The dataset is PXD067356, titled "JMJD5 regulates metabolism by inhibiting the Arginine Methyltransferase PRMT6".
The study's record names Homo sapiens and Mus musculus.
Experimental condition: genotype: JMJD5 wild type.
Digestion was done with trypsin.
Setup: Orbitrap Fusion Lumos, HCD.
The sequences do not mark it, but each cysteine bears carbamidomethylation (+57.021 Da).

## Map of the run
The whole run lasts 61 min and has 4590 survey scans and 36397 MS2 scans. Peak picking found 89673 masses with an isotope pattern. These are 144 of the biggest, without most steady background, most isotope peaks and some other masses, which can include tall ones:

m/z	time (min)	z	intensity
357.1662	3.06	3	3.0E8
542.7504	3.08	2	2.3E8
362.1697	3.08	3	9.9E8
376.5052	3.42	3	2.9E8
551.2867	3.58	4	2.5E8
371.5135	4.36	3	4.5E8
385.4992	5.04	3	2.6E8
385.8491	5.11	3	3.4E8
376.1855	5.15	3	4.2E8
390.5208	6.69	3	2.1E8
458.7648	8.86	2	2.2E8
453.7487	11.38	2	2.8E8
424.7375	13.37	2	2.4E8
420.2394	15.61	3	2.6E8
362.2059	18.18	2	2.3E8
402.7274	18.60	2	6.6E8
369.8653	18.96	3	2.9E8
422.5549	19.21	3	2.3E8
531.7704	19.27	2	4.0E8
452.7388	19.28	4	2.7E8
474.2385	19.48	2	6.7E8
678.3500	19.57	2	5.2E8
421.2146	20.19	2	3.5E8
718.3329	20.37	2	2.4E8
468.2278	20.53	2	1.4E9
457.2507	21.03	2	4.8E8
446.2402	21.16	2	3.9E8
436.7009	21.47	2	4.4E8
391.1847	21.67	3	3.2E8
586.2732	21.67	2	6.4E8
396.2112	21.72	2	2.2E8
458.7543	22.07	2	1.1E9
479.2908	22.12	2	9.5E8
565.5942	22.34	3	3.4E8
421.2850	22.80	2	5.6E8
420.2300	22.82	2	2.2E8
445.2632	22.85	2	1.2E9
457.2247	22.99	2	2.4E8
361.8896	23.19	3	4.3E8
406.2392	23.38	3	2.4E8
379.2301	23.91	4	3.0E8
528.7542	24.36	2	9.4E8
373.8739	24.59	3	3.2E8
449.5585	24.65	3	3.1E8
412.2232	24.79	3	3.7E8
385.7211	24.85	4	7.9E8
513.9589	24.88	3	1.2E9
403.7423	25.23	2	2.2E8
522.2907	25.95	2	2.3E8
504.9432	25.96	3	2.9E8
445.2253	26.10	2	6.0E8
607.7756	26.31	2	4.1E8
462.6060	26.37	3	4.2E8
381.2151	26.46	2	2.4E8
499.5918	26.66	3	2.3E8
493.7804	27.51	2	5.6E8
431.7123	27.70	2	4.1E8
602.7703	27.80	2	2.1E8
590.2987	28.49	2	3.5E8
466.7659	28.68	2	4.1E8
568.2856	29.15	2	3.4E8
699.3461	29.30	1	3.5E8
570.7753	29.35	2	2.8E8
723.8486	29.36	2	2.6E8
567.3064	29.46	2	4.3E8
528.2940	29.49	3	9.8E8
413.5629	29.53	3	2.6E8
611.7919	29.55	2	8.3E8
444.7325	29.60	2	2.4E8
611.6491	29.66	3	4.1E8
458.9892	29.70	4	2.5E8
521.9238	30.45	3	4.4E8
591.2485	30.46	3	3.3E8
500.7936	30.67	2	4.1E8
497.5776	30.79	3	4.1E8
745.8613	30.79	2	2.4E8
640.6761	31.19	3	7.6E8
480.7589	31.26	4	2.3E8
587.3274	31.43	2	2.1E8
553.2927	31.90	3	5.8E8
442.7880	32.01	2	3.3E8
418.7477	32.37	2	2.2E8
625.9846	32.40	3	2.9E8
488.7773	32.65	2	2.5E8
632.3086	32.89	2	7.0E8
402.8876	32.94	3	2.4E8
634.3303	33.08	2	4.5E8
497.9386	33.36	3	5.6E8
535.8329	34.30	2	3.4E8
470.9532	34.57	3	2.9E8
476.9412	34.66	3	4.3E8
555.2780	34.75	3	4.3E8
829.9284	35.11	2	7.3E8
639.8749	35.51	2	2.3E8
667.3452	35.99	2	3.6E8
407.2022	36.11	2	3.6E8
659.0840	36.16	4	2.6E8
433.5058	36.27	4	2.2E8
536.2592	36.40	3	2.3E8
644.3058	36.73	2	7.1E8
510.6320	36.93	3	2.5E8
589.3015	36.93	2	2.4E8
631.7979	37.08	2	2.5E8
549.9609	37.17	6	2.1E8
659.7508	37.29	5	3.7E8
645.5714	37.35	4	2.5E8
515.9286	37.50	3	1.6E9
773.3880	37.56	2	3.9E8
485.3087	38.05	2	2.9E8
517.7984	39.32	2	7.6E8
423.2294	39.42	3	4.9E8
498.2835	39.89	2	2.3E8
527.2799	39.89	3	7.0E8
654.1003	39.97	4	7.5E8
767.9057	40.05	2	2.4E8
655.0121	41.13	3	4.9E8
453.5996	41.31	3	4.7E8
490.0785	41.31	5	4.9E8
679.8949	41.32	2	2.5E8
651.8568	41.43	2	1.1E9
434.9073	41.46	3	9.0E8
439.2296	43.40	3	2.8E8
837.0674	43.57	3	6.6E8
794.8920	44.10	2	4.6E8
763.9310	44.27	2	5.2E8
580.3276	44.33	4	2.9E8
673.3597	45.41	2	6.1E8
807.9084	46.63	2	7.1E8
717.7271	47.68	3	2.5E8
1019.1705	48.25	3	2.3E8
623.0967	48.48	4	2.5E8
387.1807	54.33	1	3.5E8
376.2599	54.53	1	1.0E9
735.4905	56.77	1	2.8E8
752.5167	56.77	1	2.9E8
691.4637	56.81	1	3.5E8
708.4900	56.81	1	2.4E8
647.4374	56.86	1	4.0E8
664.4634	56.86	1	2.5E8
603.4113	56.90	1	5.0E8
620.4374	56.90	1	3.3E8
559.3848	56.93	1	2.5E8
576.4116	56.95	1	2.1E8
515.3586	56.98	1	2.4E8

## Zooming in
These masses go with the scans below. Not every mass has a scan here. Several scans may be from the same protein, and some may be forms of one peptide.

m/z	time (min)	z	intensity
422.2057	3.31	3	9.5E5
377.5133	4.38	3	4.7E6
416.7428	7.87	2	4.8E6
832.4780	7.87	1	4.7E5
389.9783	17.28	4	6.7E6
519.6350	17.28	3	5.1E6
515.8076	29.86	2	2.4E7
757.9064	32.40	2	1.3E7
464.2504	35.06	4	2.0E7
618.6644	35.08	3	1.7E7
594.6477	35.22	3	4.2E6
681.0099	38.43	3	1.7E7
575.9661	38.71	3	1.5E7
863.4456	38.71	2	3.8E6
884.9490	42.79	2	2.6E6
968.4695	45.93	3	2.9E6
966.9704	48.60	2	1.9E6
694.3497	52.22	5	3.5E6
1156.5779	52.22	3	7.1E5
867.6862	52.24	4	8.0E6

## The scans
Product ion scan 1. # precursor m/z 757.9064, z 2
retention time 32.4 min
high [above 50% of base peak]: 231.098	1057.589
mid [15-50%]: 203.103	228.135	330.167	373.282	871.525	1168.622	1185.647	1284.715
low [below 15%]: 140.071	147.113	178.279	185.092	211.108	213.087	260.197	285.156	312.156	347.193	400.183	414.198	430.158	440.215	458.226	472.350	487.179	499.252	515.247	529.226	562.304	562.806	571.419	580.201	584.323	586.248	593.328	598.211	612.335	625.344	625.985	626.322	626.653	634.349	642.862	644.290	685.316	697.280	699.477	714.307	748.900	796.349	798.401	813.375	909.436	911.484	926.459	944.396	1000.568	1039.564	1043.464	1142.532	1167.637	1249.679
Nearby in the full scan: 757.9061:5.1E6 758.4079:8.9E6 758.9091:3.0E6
Candidate: TEVQGEDGQVVLIK (0.99)
Source protein: DNA-directed RNA polymerase III subunit RPC4 (POLR3D, P05423)
Labelled peaks:
| m/z | ion |
|---|---|
| 147.113 | y1 |
| 260.197 | y2 |
| 373.282 | y3 |
| 472.350 | y4 |
| 571.419 | y5 |
| 699.477 | y6 |
| 871.525 | y8 |
| 1000.568 | y9 |
| 1057.589 | y10 |
| 1185.647 | y11 |
| 593.328 | y11²⁺ |
| 1284.715 | y12 |
| 642.862 | y12²⁺ |
| 231.098 | b2 |
| 330.167 | b3 |
| 458.226 | b4 |
| 515.247 | b5 |
| 644.290 | b6 |
| 944.396 | b9 |
| 1043.464 | b10 |
| 1142.532 | b11 |
| 1167.637 | y11-H2O |
| 1168.622 | y11-NH3 |
| 584.323 | y11-H2O²⁺ |
| 634.349 | y12-NH3²⁺ |
| 213.087 | b2-H2O |
| 312.156 | b3-H2O |
| 440.215 | b4-H2O |
| 203.103 | a2 |
| 748.900 | precursor-H2O²⁺ |
| 228.135 | int. VQ |
| 285.156 | int. VQG |
| 400.183 | int. DGQV |
| 414.198 | int. EVQG |
| 430.158 | int. QGED |

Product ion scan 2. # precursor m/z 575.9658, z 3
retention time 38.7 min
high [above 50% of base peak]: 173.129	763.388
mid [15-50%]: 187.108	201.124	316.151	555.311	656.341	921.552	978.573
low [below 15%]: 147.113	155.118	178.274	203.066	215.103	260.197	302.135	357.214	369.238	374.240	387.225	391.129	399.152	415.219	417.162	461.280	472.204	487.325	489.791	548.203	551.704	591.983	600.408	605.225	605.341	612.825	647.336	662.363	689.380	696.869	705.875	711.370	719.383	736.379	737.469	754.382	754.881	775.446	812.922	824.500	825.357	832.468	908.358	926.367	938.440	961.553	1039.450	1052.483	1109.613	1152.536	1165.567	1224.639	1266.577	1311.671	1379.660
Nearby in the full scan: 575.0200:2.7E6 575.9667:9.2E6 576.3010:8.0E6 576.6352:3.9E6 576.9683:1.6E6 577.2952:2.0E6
Candidate: TVDVSDMGPSHIINIK (0.99)
Source protein: DNA-directed RNA polymerase III subunit RPC4 (POLR3D, P05423)
Labelled peaks:
| m/z | ion |
|---|---|
| 147.113 | y1 |
| 260.197 | y2 |
| 374.240 | y3 |
| 487.325 | y4 |
| 600.408 | y5 |
| 737.469 | y6 |
| 369.238 | y6²⁺ |
| 824.500 | y7 |
| 921.552 | y8 |
| 461.280 | y8²⁺ |
| 978.573 | y9 |
| 489.791 | y9²⁺ |
| 1109.613 | y10 |
| 555.311 | y10²⁺ |
| 1224.639 | y11 |
| 612.825 | y11²⁺ |
| 1311.671 | y12 |
| 656.341 | y12²⁺ |
| 705.875 | y13²⁺ |
| 763.388 | y14²⁺ |
| 812.922 | y15²⁺ |
| 201.124 | b2 |
| 316.151 | b3 |
| 415.219 | b4 |
| 357.214 | y3-NH3 |
| 961.553 | y9-NH3 |
| 647.336 | y12-H2O²⁺ |
| 696.869 | y13-H2O²⁺ |
| 754.382 | y14-H2O²⁺ |
| 754.881 | y14-NH3²⁺ |
| 173.129 | a2 |
| 387.225 | a4 |
| 187.108 | int. VS |
| 203.066 | int. SD |
| 215.103 | int. VD |
| 302.135 | int. DVS |
| 391.129 | int. SDMG |
| 417.162 | int. DVSD |
| 662.363 | int. PSHIIN |

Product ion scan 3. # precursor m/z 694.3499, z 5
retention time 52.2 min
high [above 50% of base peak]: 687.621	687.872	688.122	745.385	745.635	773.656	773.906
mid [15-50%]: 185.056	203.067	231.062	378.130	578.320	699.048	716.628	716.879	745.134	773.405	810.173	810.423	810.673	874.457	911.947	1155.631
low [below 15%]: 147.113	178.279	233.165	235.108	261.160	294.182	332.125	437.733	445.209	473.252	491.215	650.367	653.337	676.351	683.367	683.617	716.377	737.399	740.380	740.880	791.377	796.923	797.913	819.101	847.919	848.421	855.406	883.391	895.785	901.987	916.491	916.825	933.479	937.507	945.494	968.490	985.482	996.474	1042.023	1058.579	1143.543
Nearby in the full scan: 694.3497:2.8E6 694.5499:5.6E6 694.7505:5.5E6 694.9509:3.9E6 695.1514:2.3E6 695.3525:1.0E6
Candidate: DDFLDDPGLRNDTRNMPVQLPLAHSGWLFK (0.90)
Source protein: DNA-directed RNA polymerase III subunit RPC4 (POLR3D, P05423)
Labelled peaks:
| m/z | ion |
|---|---|
| 147.113 | y1 |
| 294.182 | y2 |
| 650.367 | y5 |
| 737.399 | y6 |
| 874.457 | y7 |
| 437.733 | y7²⁺ |
| 945.494 | y8 |
| 473.252 | y8²⁺ |
| 1058.579 | y9 |
| 1155.631 | y10 |
| 578.320 | y10²⁺ |
| 699.048 | y18³⁺ |
| 916.491 | y24³⁺ |
| 231.062 | b2 |
| 378.130 | b3 |
| 491.215 | b4 |
| 203.067 | a2 |
| 653.337 | int. PGLRND |
| 916.825 | y24³⁺ isotope |

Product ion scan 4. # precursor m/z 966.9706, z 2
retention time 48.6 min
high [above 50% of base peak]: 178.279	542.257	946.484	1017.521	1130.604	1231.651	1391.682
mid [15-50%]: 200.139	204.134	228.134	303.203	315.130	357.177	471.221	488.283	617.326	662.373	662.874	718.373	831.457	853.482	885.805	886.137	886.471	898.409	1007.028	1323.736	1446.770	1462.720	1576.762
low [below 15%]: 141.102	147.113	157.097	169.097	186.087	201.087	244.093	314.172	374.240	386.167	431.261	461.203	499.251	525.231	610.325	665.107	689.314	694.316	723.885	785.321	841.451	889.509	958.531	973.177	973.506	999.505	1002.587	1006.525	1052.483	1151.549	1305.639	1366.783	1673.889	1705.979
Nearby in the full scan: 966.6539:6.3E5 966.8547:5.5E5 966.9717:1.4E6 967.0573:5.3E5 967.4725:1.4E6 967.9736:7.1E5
Candidate: [+43.0058]-LAENACTLADLTEGQVGK (0.80)
Source protein: DNA-directed RNA polymerase III subunit RPC4 (POLR3D, P05423), if the peptide is right
Labelled peaks:
| m/z | ion |
|---|---|
| 147.113 | y1 |
| 204.134 | y2 |
| 303.203 | y3 |
| 431.261 | y4 |
| 488.283 | y5 |
| 617.326 | y6 |
| 718.373 | y7 |
| 831.457 | y8 |
| 946.484 | y9 |
| 1017.521 | y10 |
| 1130.604 | y11 |
| 1231.651 | y12 |
| 1391.682 | y13 |
| 1462.720 | y14 |
| 1576.762 | y15 |
| 157.097 | b1 |
| 228.134 | b2 |
| 357.177 | b3 |
| 471.221 | b4 |
| 542.257 | b5 |
| 999.505 | y10-H2O |
| 525.231 | b5-NH3 |
| 785.321 | b7-H2O |
| 898.409 | b8-H2O |
| 200.139 | a2 |
| 186.087 | int. NA |
| 201.087 | int. AE |
| 244.093 | int. EN |
| 315.130 | int. AEN |
| 386.167 | int. AENA |

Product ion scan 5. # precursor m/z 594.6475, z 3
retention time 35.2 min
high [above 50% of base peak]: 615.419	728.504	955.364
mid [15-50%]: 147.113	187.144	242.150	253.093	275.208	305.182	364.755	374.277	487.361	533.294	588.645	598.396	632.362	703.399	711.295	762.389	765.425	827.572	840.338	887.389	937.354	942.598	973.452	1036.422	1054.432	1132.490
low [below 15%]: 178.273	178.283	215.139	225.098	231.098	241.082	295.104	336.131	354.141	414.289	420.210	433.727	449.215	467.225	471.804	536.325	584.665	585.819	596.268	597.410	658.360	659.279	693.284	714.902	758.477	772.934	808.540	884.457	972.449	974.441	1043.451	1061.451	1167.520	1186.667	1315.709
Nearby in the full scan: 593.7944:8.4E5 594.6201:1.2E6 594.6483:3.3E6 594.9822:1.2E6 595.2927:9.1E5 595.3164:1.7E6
Candidate: DHTLEDEDVIQIVKK (0.98)
Source protein: Developmentally-regulated GTP-binding protein 1 (DRG1, Q9Y295)
Labelled peaks:
| m/z | ion |
|---|---|
| 147.113 | y1 |
| 275.208 | y2 |
| 374.277 | y3 |
| 487.361 | y4 |
| 615.419 | y5 |
| 728.504 | y6 |
| 364.755 | y6²⁺ |
| 827.572 | y7 |
| 414.289 | y7²⁺ |
| 942.598 | y8 |
| 471.804 | y8²⁺ |
| 536.325 | y9²⁺ |
| 1186.667 | y10 |
| 1315.709 | y11 |
| 658.360 | y11²⁺ |
| 714.902 | y12²⁺ |
| 765.425 | y13²⁺ |
| 253.093 | b2 |
| 354.141 | b3 |
| 467.225 | b4 |
| 596.268 | b5 |
| 711.295 | b6 |
| 840.338 | b7 |
| 955.364 | b8 |
| 1054.432 | b9 |
| 1167.520 | b10 |
| 598.396 | y5-NH3 |
| 336.131 | b3-H2O |
| 449.215 | b4-H2O |
| 693.284 | b6-H2O |
| 937.354 | b8-H2O |
| 1036.422 | b9-H2O |
| 225.098 | a2 |
| 588.645 | precursor-H2O³⁺ |
| 187.144 | int. TL-CO |
| 215.139 | int. TL |
| 242.150 | int. IQ |

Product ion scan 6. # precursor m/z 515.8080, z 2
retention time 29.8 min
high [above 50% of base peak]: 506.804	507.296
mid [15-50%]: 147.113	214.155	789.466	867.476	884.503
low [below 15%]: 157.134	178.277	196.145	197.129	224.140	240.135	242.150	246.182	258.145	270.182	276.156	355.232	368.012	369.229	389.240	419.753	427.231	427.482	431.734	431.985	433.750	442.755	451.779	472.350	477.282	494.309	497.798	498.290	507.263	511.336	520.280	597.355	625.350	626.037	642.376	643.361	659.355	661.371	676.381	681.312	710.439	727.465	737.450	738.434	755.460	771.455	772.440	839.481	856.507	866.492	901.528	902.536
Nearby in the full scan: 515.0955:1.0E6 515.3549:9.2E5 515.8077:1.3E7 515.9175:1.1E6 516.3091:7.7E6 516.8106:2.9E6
Candidate: QILRMLEK (0.99)
Source protein: DNA-directed RNA polymerase III subunit RPC4 (POLR3D, P05423)
Labelled peaks:
| m/z | ion |
|---|---|
| 147.113 | y1 |
| 276.156 | y2 |
| 389.240 | y3 |
| 520.280 | y4 |
| 676.381 | y5 |
| 789.466 | y6 |
| 451.779 | y7²⁺ |
| 242.150 | b2 |
| 355.232 | b3 |
| 511.336 | b4 |
| 642.376 | b5 |
| 755.460 | b6 |
| 884.503 | b7 |
| 442.755 | b7²⁺ |
| 258.145 | y2-H2O |
| 659.355 | y5-NH3 |
| 771.455 | y6-H2O |
| 772.440 | y6-NH3 |
| 224.140 | b2-H2O |
| 494.309 | b4-NH3 |
| 625.350 | b5-NH3 |
| 737.450 | b6-H2O |
| 738.434 | b6-NH3 |
| 369.229 | b6-H2O²⁺ |
| 866.492 | b7-H2O |
| 867.476 | b7-NH3 |
| 433.750 | b7-H2O²⁺ |
| 214.155 | a2 |
| 727.465 | a6 |
| 856.507 | a7 |
| 506.804 | precursor-H2O²⁺ |
| 507.296 | precursor-NH3²⁺ |

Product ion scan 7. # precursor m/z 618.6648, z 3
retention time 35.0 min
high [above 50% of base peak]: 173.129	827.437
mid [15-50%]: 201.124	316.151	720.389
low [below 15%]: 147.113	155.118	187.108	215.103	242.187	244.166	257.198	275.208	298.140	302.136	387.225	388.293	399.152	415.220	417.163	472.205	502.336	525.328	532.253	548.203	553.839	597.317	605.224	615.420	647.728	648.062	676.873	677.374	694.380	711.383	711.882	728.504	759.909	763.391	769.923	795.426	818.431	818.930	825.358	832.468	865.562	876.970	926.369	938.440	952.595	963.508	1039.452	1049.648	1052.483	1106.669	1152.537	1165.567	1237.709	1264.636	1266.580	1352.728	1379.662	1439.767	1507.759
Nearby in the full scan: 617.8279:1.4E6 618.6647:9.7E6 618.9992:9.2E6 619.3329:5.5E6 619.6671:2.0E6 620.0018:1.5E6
Against scan 2, this peptide measures about 128.10 Da heavier. Shared peaks include that scan's b2, b3, b4 and y1. Shifted by that mass: that scan's y2 to 388.293 (y3 here), y3 to 502.336 (y4 here), y4 to 615.420 (y5 here), y5 to 728.504 (y6 here), y6 to 865.562 (y7 here).
Candidate: TVDVSDMGPSHIINIKK (0.99)
Source protein: DNA-directed RNA polymerase III subunit RPC4 (POLR3D, P05423)
Labelled peaks:
| m/z | ion |
|---|---|
| 147.113 | y1 |
| 275.208 | y2 |
| 388.293 | y3 |
| 502.336 | y4 |
| 615.420 | y5 |
| 728.504 | y6 |
| 865.562 | y7 |
| 952.595 | y8 |
| 1049.648 | y9 |
| 525.328 | y9²⁺ |
| 1106.669 | y10 |
| 553.839 | y10²⁺ |
| 1237.709 | y11 |
| 1352.728 | y12 |
| 676.873 | y12²⁺ |
| 1439.767 | y13 |
| 720.389 | y13²⁺ |
| 769.923 | y14²⁺ |
| 827.437 | y15²⁺ |
| 876.970 | y16²⁺ |
| 201.124 | b2 |
| 316.151 | b3 |
| 415.220 | b4 |
| 257.198 | y2-H2O |
| 711.383 | y13-H2O²⁺ |
| 711.882 | y13-NH3²⁺ |
| 818.431 | y15-H2O²⁺ |
| 818.930 | y15-NH3²⁺ |
| 298.140 | b3-H2O |
| 173.129 | a2 |
| 387.225 | a4 |
| 187.108 | int. VS |
| 215.103 | int. VD |
| 242.187 | int. IK |
| 302.136 | int. DVS |
| 417.163 | int. DVSD |
| 677.374 | y12²⁺ isotope |

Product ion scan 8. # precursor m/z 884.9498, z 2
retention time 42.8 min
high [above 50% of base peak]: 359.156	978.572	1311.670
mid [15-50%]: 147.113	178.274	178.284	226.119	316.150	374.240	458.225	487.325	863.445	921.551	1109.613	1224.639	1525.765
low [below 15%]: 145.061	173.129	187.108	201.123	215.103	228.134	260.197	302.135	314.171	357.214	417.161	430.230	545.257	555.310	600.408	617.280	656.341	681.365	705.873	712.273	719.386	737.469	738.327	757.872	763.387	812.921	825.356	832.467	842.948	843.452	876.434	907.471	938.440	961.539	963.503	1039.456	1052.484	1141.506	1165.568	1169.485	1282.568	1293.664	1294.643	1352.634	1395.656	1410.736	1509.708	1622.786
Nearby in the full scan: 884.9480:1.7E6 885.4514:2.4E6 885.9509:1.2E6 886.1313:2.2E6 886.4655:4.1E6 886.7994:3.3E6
Relative to scan 2, this peptide measures about 43.01 Da heavier. Recurring here: scan 2's y10, y10²⁺, y11, y12, y12²⁺, y13²⁺, y14²⁺ and y15²⁺. Shifted by that mass: that scan's b3 to 359.156, b4 to 458.225.
Candidate: [+43.0058]-TVDVSDMGPSHIINIK (0.90)
Source protein: DNA-directed RNA polymerase III subunit RPC4 (POLR3D, P05423)
Labelled peaks:
| m/z | ion |
|---|---|
| 147.113 | y1 |
| 260.197 | y2 |
| 374.240 | y3 |
| 487.325 | y4 |
| 600.408 | y5 |
| 737.469 | y6 |
| 921.551 | y8 |
| 978.572 | y9 |
| 1109.613 | y10 |
| 555.310 | y10²⁺ |
| 1224.639 | y11 |
| 1311.670 | y12 |
| 656.341 | y12²⁺ |
| 1410.736 | y13 |
| 705.873 | y13²⁺ |
| 1525.765 | y14 |
| 763.387 | y14²⁺ |
| 812.921 | y15²⁺ |
| 145.061 | b1 |
| 359.156 | b3 |
| 458.225 | b4 |
| 545.257 | b5 |
| 1169.485 | b11 |
| 1282.568 | b12 |
| 1395.656 | b13 |
| 1509.708 | b14 |
| 1622.786 | b15 |
| 357.214 | y3-NH3 |
| 961.539 | y9-NH3 |
| 1293.664 | y12-H2O |
| 1294.643 | y12-NH3 |
| 226.119 | b2-H2O |
| 430.230 | a4 |
| 876.434 | precursor-NH3²⁺ |
| 187.108 | int. VS |
| 215.103 | int. VD |
| 228.134 | int. IN |
| 302.135 | int. DVS |
| 314.171 | int. VDV |
| 417.161 | int. DVSD |

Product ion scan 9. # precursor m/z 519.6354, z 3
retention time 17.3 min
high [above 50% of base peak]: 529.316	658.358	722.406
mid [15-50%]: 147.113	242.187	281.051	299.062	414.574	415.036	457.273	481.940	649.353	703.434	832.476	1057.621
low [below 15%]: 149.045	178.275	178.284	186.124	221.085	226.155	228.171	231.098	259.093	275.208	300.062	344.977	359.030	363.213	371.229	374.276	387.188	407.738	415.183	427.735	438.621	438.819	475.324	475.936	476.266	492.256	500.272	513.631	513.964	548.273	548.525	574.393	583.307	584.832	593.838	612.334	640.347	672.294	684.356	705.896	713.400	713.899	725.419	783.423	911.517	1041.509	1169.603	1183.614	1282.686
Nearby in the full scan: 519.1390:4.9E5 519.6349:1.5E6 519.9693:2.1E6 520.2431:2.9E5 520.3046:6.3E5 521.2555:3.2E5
Candidate: IKEEPKEEVTVKK (0.99)
Source protein: DNA-directed RNA polymerase III subunit RPC4 (POLR3D, P05423)
Labelled peaks:
| m/z | ion |
|---|---|
| 147.113 | y1 |
| 275.208 | y2 |
| 374.276 | y3 |
| 475.324 | y4 |
| 574.393 | y5 |
| 703.434 | y6 |
| 832.476 | y7 |
| 1057.621 | y9 |
| 529.316 | y9²⁺ |
| 593.838 | y10²⁺ |
| 658.358 | y11²⁺ |
| 722.406 | y12²⁺ |
| 481.940 | y12³⁺ |
| 242.187 | b2 |
| 371.229 | b3 |
| 500.272 | b4 |
| 725.419 | b6 |
| 363.213 | b6²⁺ |
| 427.735 | b7²⁺ |
| 492.256 | b8²⁺ |
| 1183.614 | b10 |
| 1282.686 | b11 |
| 705.896 | b12²⁺ |
| 407.738 | y7-H2O²⁺ |
| 584.832 | y10-H2O²⁺ |
| 649.353 | y11-H2O²⁺ |
| 713.400 | y12-H2O²⁺ |
| 713.899 | y12-NH3²⁺ |
| 583.307 | b10-H2O²⁺ |
| 513.631 | precursor-H2O³⁺ |
| 513.964 | precursor-NH3³⁺ |
| 226.155 | int. PK |
| 228.171 | int. VK |
| 231.098 | int. EE-CO |
| 259.093 | int. EE |
| 387.188 | int. KEE |
| 684.356 | int. PKEEVT |

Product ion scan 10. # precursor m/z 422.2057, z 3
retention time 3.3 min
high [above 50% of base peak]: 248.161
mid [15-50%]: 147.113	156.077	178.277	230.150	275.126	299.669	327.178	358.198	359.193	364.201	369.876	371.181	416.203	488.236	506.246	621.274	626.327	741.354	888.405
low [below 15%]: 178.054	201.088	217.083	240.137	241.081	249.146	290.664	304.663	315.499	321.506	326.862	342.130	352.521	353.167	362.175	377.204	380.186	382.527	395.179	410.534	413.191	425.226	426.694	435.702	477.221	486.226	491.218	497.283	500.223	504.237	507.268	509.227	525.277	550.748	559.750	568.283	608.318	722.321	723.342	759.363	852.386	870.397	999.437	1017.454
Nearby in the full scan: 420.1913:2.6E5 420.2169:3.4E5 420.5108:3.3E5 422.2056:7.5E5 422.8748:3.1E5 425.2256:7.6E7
Candidate: EKRETDEETK (0.99)
Source protein: DNA-directed RNA polymerase III subunit RPC4 (POLR3D, P05423)
Labelled peaks:
| m/z | ion |
|---|---|
| 147.113 | y1 |
| 248.161 | y2 |
| 377.204 | y3 |
| 506.246 | y4 |
| 621.274 | y5 |
| 722.321 | y6 |
| 504.237 | y8²⁺ |
| 568.283 | y9²⁺ |
| 759.363 | b6 |
| 380.186 | b6²⁺ |
| 888.405 | b7 |
| 1017.454 | b8 |
| 509.227 | b8²⁺ |
| 559.750 | b9²⁺ |
| 359.193 | y3-H2O |
| 488.236 | y4-H2O |
| 240.137 | b2-H2O |
| 525.277 | b4-H2O |
| 626.327 | b5-H2O |
| 741.354 | b6-H2O |
| 371.181 | b6-H2O²⁺ |
| 870.397 | b7-H2O |
| 435.702 | b7-H2O²⁺ |
| 999.437 | b8-H2O |
| 500.223 | b8-H2O²⁺ |
| 550.748 | b9-H2O²⁺ |
| 230.150 | a2 |
| 416.203 | precursor-H2O³⁺ |
| 217.083 | int. TD |

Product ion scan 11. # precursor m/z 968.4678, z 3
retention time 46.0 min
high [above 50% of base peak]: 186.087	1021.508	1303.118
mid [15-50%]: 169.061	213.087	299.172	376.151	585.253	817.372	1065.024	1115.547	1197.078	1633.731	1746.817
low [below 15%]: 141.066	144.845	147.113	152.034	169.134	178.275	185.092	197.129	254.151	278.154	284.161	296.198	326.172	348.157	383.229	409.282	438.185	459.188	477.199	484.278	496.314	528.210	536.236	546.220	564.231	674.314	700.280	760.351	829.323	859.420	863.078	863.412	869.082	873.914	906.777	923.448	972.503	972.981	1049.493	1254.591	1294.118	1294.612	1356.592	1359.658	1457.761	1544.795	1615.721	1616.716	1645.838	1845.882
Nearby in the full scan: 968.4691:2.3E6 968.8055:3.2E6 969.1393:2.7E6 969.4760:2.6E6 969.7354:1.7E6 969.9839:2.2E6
Candidate: GQLPDYTSPVVLPYSRTTVEDFCMK (0.99)
Source protein: Developmentally-regulated GTP-binding protein 1 (DRG1, Q9Y295)
Labelled peaks:
| m/z | ion |
|---|---|
| 147.113 | y1 |
| 278.154 | y2 |
| 438.185 | y3 |
| 585.253 | y4 |
| 700.280 | y5 |
| 829.323 | y6 |
| 1633.731 | y13 |
| 817.372 | y13²⁺ |
| 1746.817 | y14 |
| 873.914 | y14²⁺ |
| 1845.882 | y15 |
| 923.448 | y15²⁺ |
| 972.981 | y16²⁺ |
| 1021.508 | y17²⁺ |
| 1065.024 | y18²⁺ |
| 1115.547 | y19²⁺ |
| 1197.078 | y20²⁺ |
| 1254.591 | y21²⁺ |
| 1303.118 | y22²⁺ |
| 869.082 | y22³⁺ |
| 1359.658 | y23²⁺ |
| 906.777 | y23³⁺ |
| 186.087 | b2 |
| 299.172 | b3 |
| 674.314 | b6 |
| 1356.592 | y11-NH3 |
| 1615.721 | y13-H2O |
| 1616.716 | y13-NH3 |
| 1294.118 | y22-H2O²⁺ |
| 1294.612 | y22-NH3²⁺ |
| 169.061 | b2-NH3 |
| 169.134 | int. PV-CO |
| 185.092 | int. SP |
| 197.129 | int. PV |
| 213.087 | int. PD |
| 284.161 | int. SPV |
| 296.198 | int. PVV |
| 326.172 | int. LPD |
| 348.157 | int. PYS |
| 376.151 | int. PDY |
| 383.229 | int. SPVV |
| 409.282 | int. PVVL |
| 477.199 | int. PDYT |
| 564.231 | int. PDYTS |

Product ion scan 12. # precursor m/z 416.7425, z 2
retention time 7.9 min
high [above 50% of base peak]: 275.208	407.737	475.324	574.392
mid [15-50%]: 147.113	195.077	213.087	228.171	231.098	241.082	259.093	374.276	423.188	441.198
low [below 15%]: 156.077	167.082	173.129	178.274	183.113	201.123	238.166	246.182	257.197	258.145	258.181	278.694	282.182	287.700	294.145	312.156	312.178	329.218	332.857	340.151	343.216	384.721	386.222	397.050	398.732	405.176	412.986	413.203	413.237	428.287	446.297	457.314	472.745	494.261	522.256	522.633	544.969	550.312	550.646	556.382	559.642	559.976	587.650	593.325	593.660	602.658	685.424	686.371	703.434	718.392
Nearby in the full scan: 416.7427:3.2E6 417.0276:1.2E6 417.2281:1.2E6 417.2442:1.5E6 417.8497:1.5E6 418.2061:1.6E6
Compared with scan 9, the neutral mass is about 724.41 Da lighter. Shared peaks include scan 9's y1, y2, y3, y4, y5 and y6.
Candidate: EEVTVKK (0.99)
Source protein: DNA-directed RNA polymerase III subunit RPC4 (POLR3D, P05423)
Labelled peaks:
| m/z | ion |
|---|---|
| 147.113 | y1 |
| 275.208 | y2 |
| 374.276 | y3 |
| 475.324 | y4 |
| 238.166 | y4²⁺ |
| 574.392 | y5 |
| 287.700 | y5²⁺ |
| 703.434 | y6 |
| 259.093 | b2 |
| 686.371 | b6 |
| 257.197 | y2-H2O |
| 258.181 | y2-NH3 |
| 457.314 | y4-H2O |
| 556.382 | y5-H2O |
| 278.694 | y5-H2O²⁺ |
| 685.424 | y6-H2O |
| 343.216 | y6-H2O²⁺ |
| 241.082 | b2-H2O |
| 340.151 | b3-H2O |
| 441.198 | b4-H2O |
| 231.098 | a2 |
| 407.737 | precursor-H2O²⁺ |
| 173.129 | int. VT-CO |
| 183.113 | int. VT-H2O |
| 201.123 | int. VT |
| 228.171 | int. VK |
| 329.218 | int. TVK |
| 428.287 | int. VTVK |

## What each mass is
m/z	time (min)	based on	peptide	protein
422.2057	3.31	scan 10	EKRETDEETK	POLR3D
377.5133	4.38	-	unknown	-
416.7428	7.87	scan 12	EEVTVKK	POLR3D
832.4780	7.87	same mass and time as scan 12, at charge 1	EEVTVKK	POLR3D
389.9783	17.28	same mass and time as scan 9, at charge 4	IKEEPKEEVTVKK	POLR3D
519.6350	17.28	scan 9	IKEEPKEEVTVKK	POLR3D
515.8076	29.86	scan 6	QILRMLEK	POLR3D
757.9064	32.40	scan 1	TEVQGEDGQVVLIK	POLR3D
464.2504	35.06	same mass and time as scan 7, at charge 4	TVDVSDMGPSHIINIKK	POLR3D
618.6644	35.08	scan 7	TVDVSDMGPSHIINIKK	POLR3D
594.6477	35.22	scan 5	DHTLEDEDVIQIVKK	DRG1
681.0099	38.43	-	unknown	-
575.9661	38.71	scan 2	TVDVSDMGPSHIINIK	POLR3D
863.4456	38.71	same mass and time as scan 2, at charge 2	TVDVSDMGPSHIINIK	POLR3D
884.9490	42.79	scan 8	[+43.0058]-TVDVSDMGPSHIINIK	POLR3D
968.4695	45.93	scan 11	GQLPDYTSPVVLPYSRTTVEDFCMK	DRG1
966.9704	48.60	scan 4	[+43.0058]-LAENACTLADLTEGQVGK (uncertain)	POLR3D, if the peptide is right
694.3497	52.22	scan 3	DDFLDDPGLRNDTRNMPVQLPLAHSGWLFK	POLR3D
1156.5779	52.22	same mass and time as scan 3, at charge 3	DDFLDDPGLRNDTRNMPVQLPLAHSGWLFK	POLR3D
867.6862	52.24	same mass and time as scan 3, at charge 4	DDFLDDPGLRNDTRNMPVQLPLAHSGWLFK	POLR3D

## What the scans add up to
- Scans 1, 2, 3, 6, 7, 8, 9, 10 and 12: 8 peptides of DNA-directed RNA polymerase III subunit RPC4 (POLR3D, P05423). These scans cover residues 67-79, 126-190 and 289-302 of its 398 residues. Scan 4 may belong here too.
- Scans 5 and 11: 2 peptides of Developmentally-regulated GTP-binding protein 1 (DRG1, Q9Y295). These scans cover residues 300-324 and 353-367 of its 367 residues.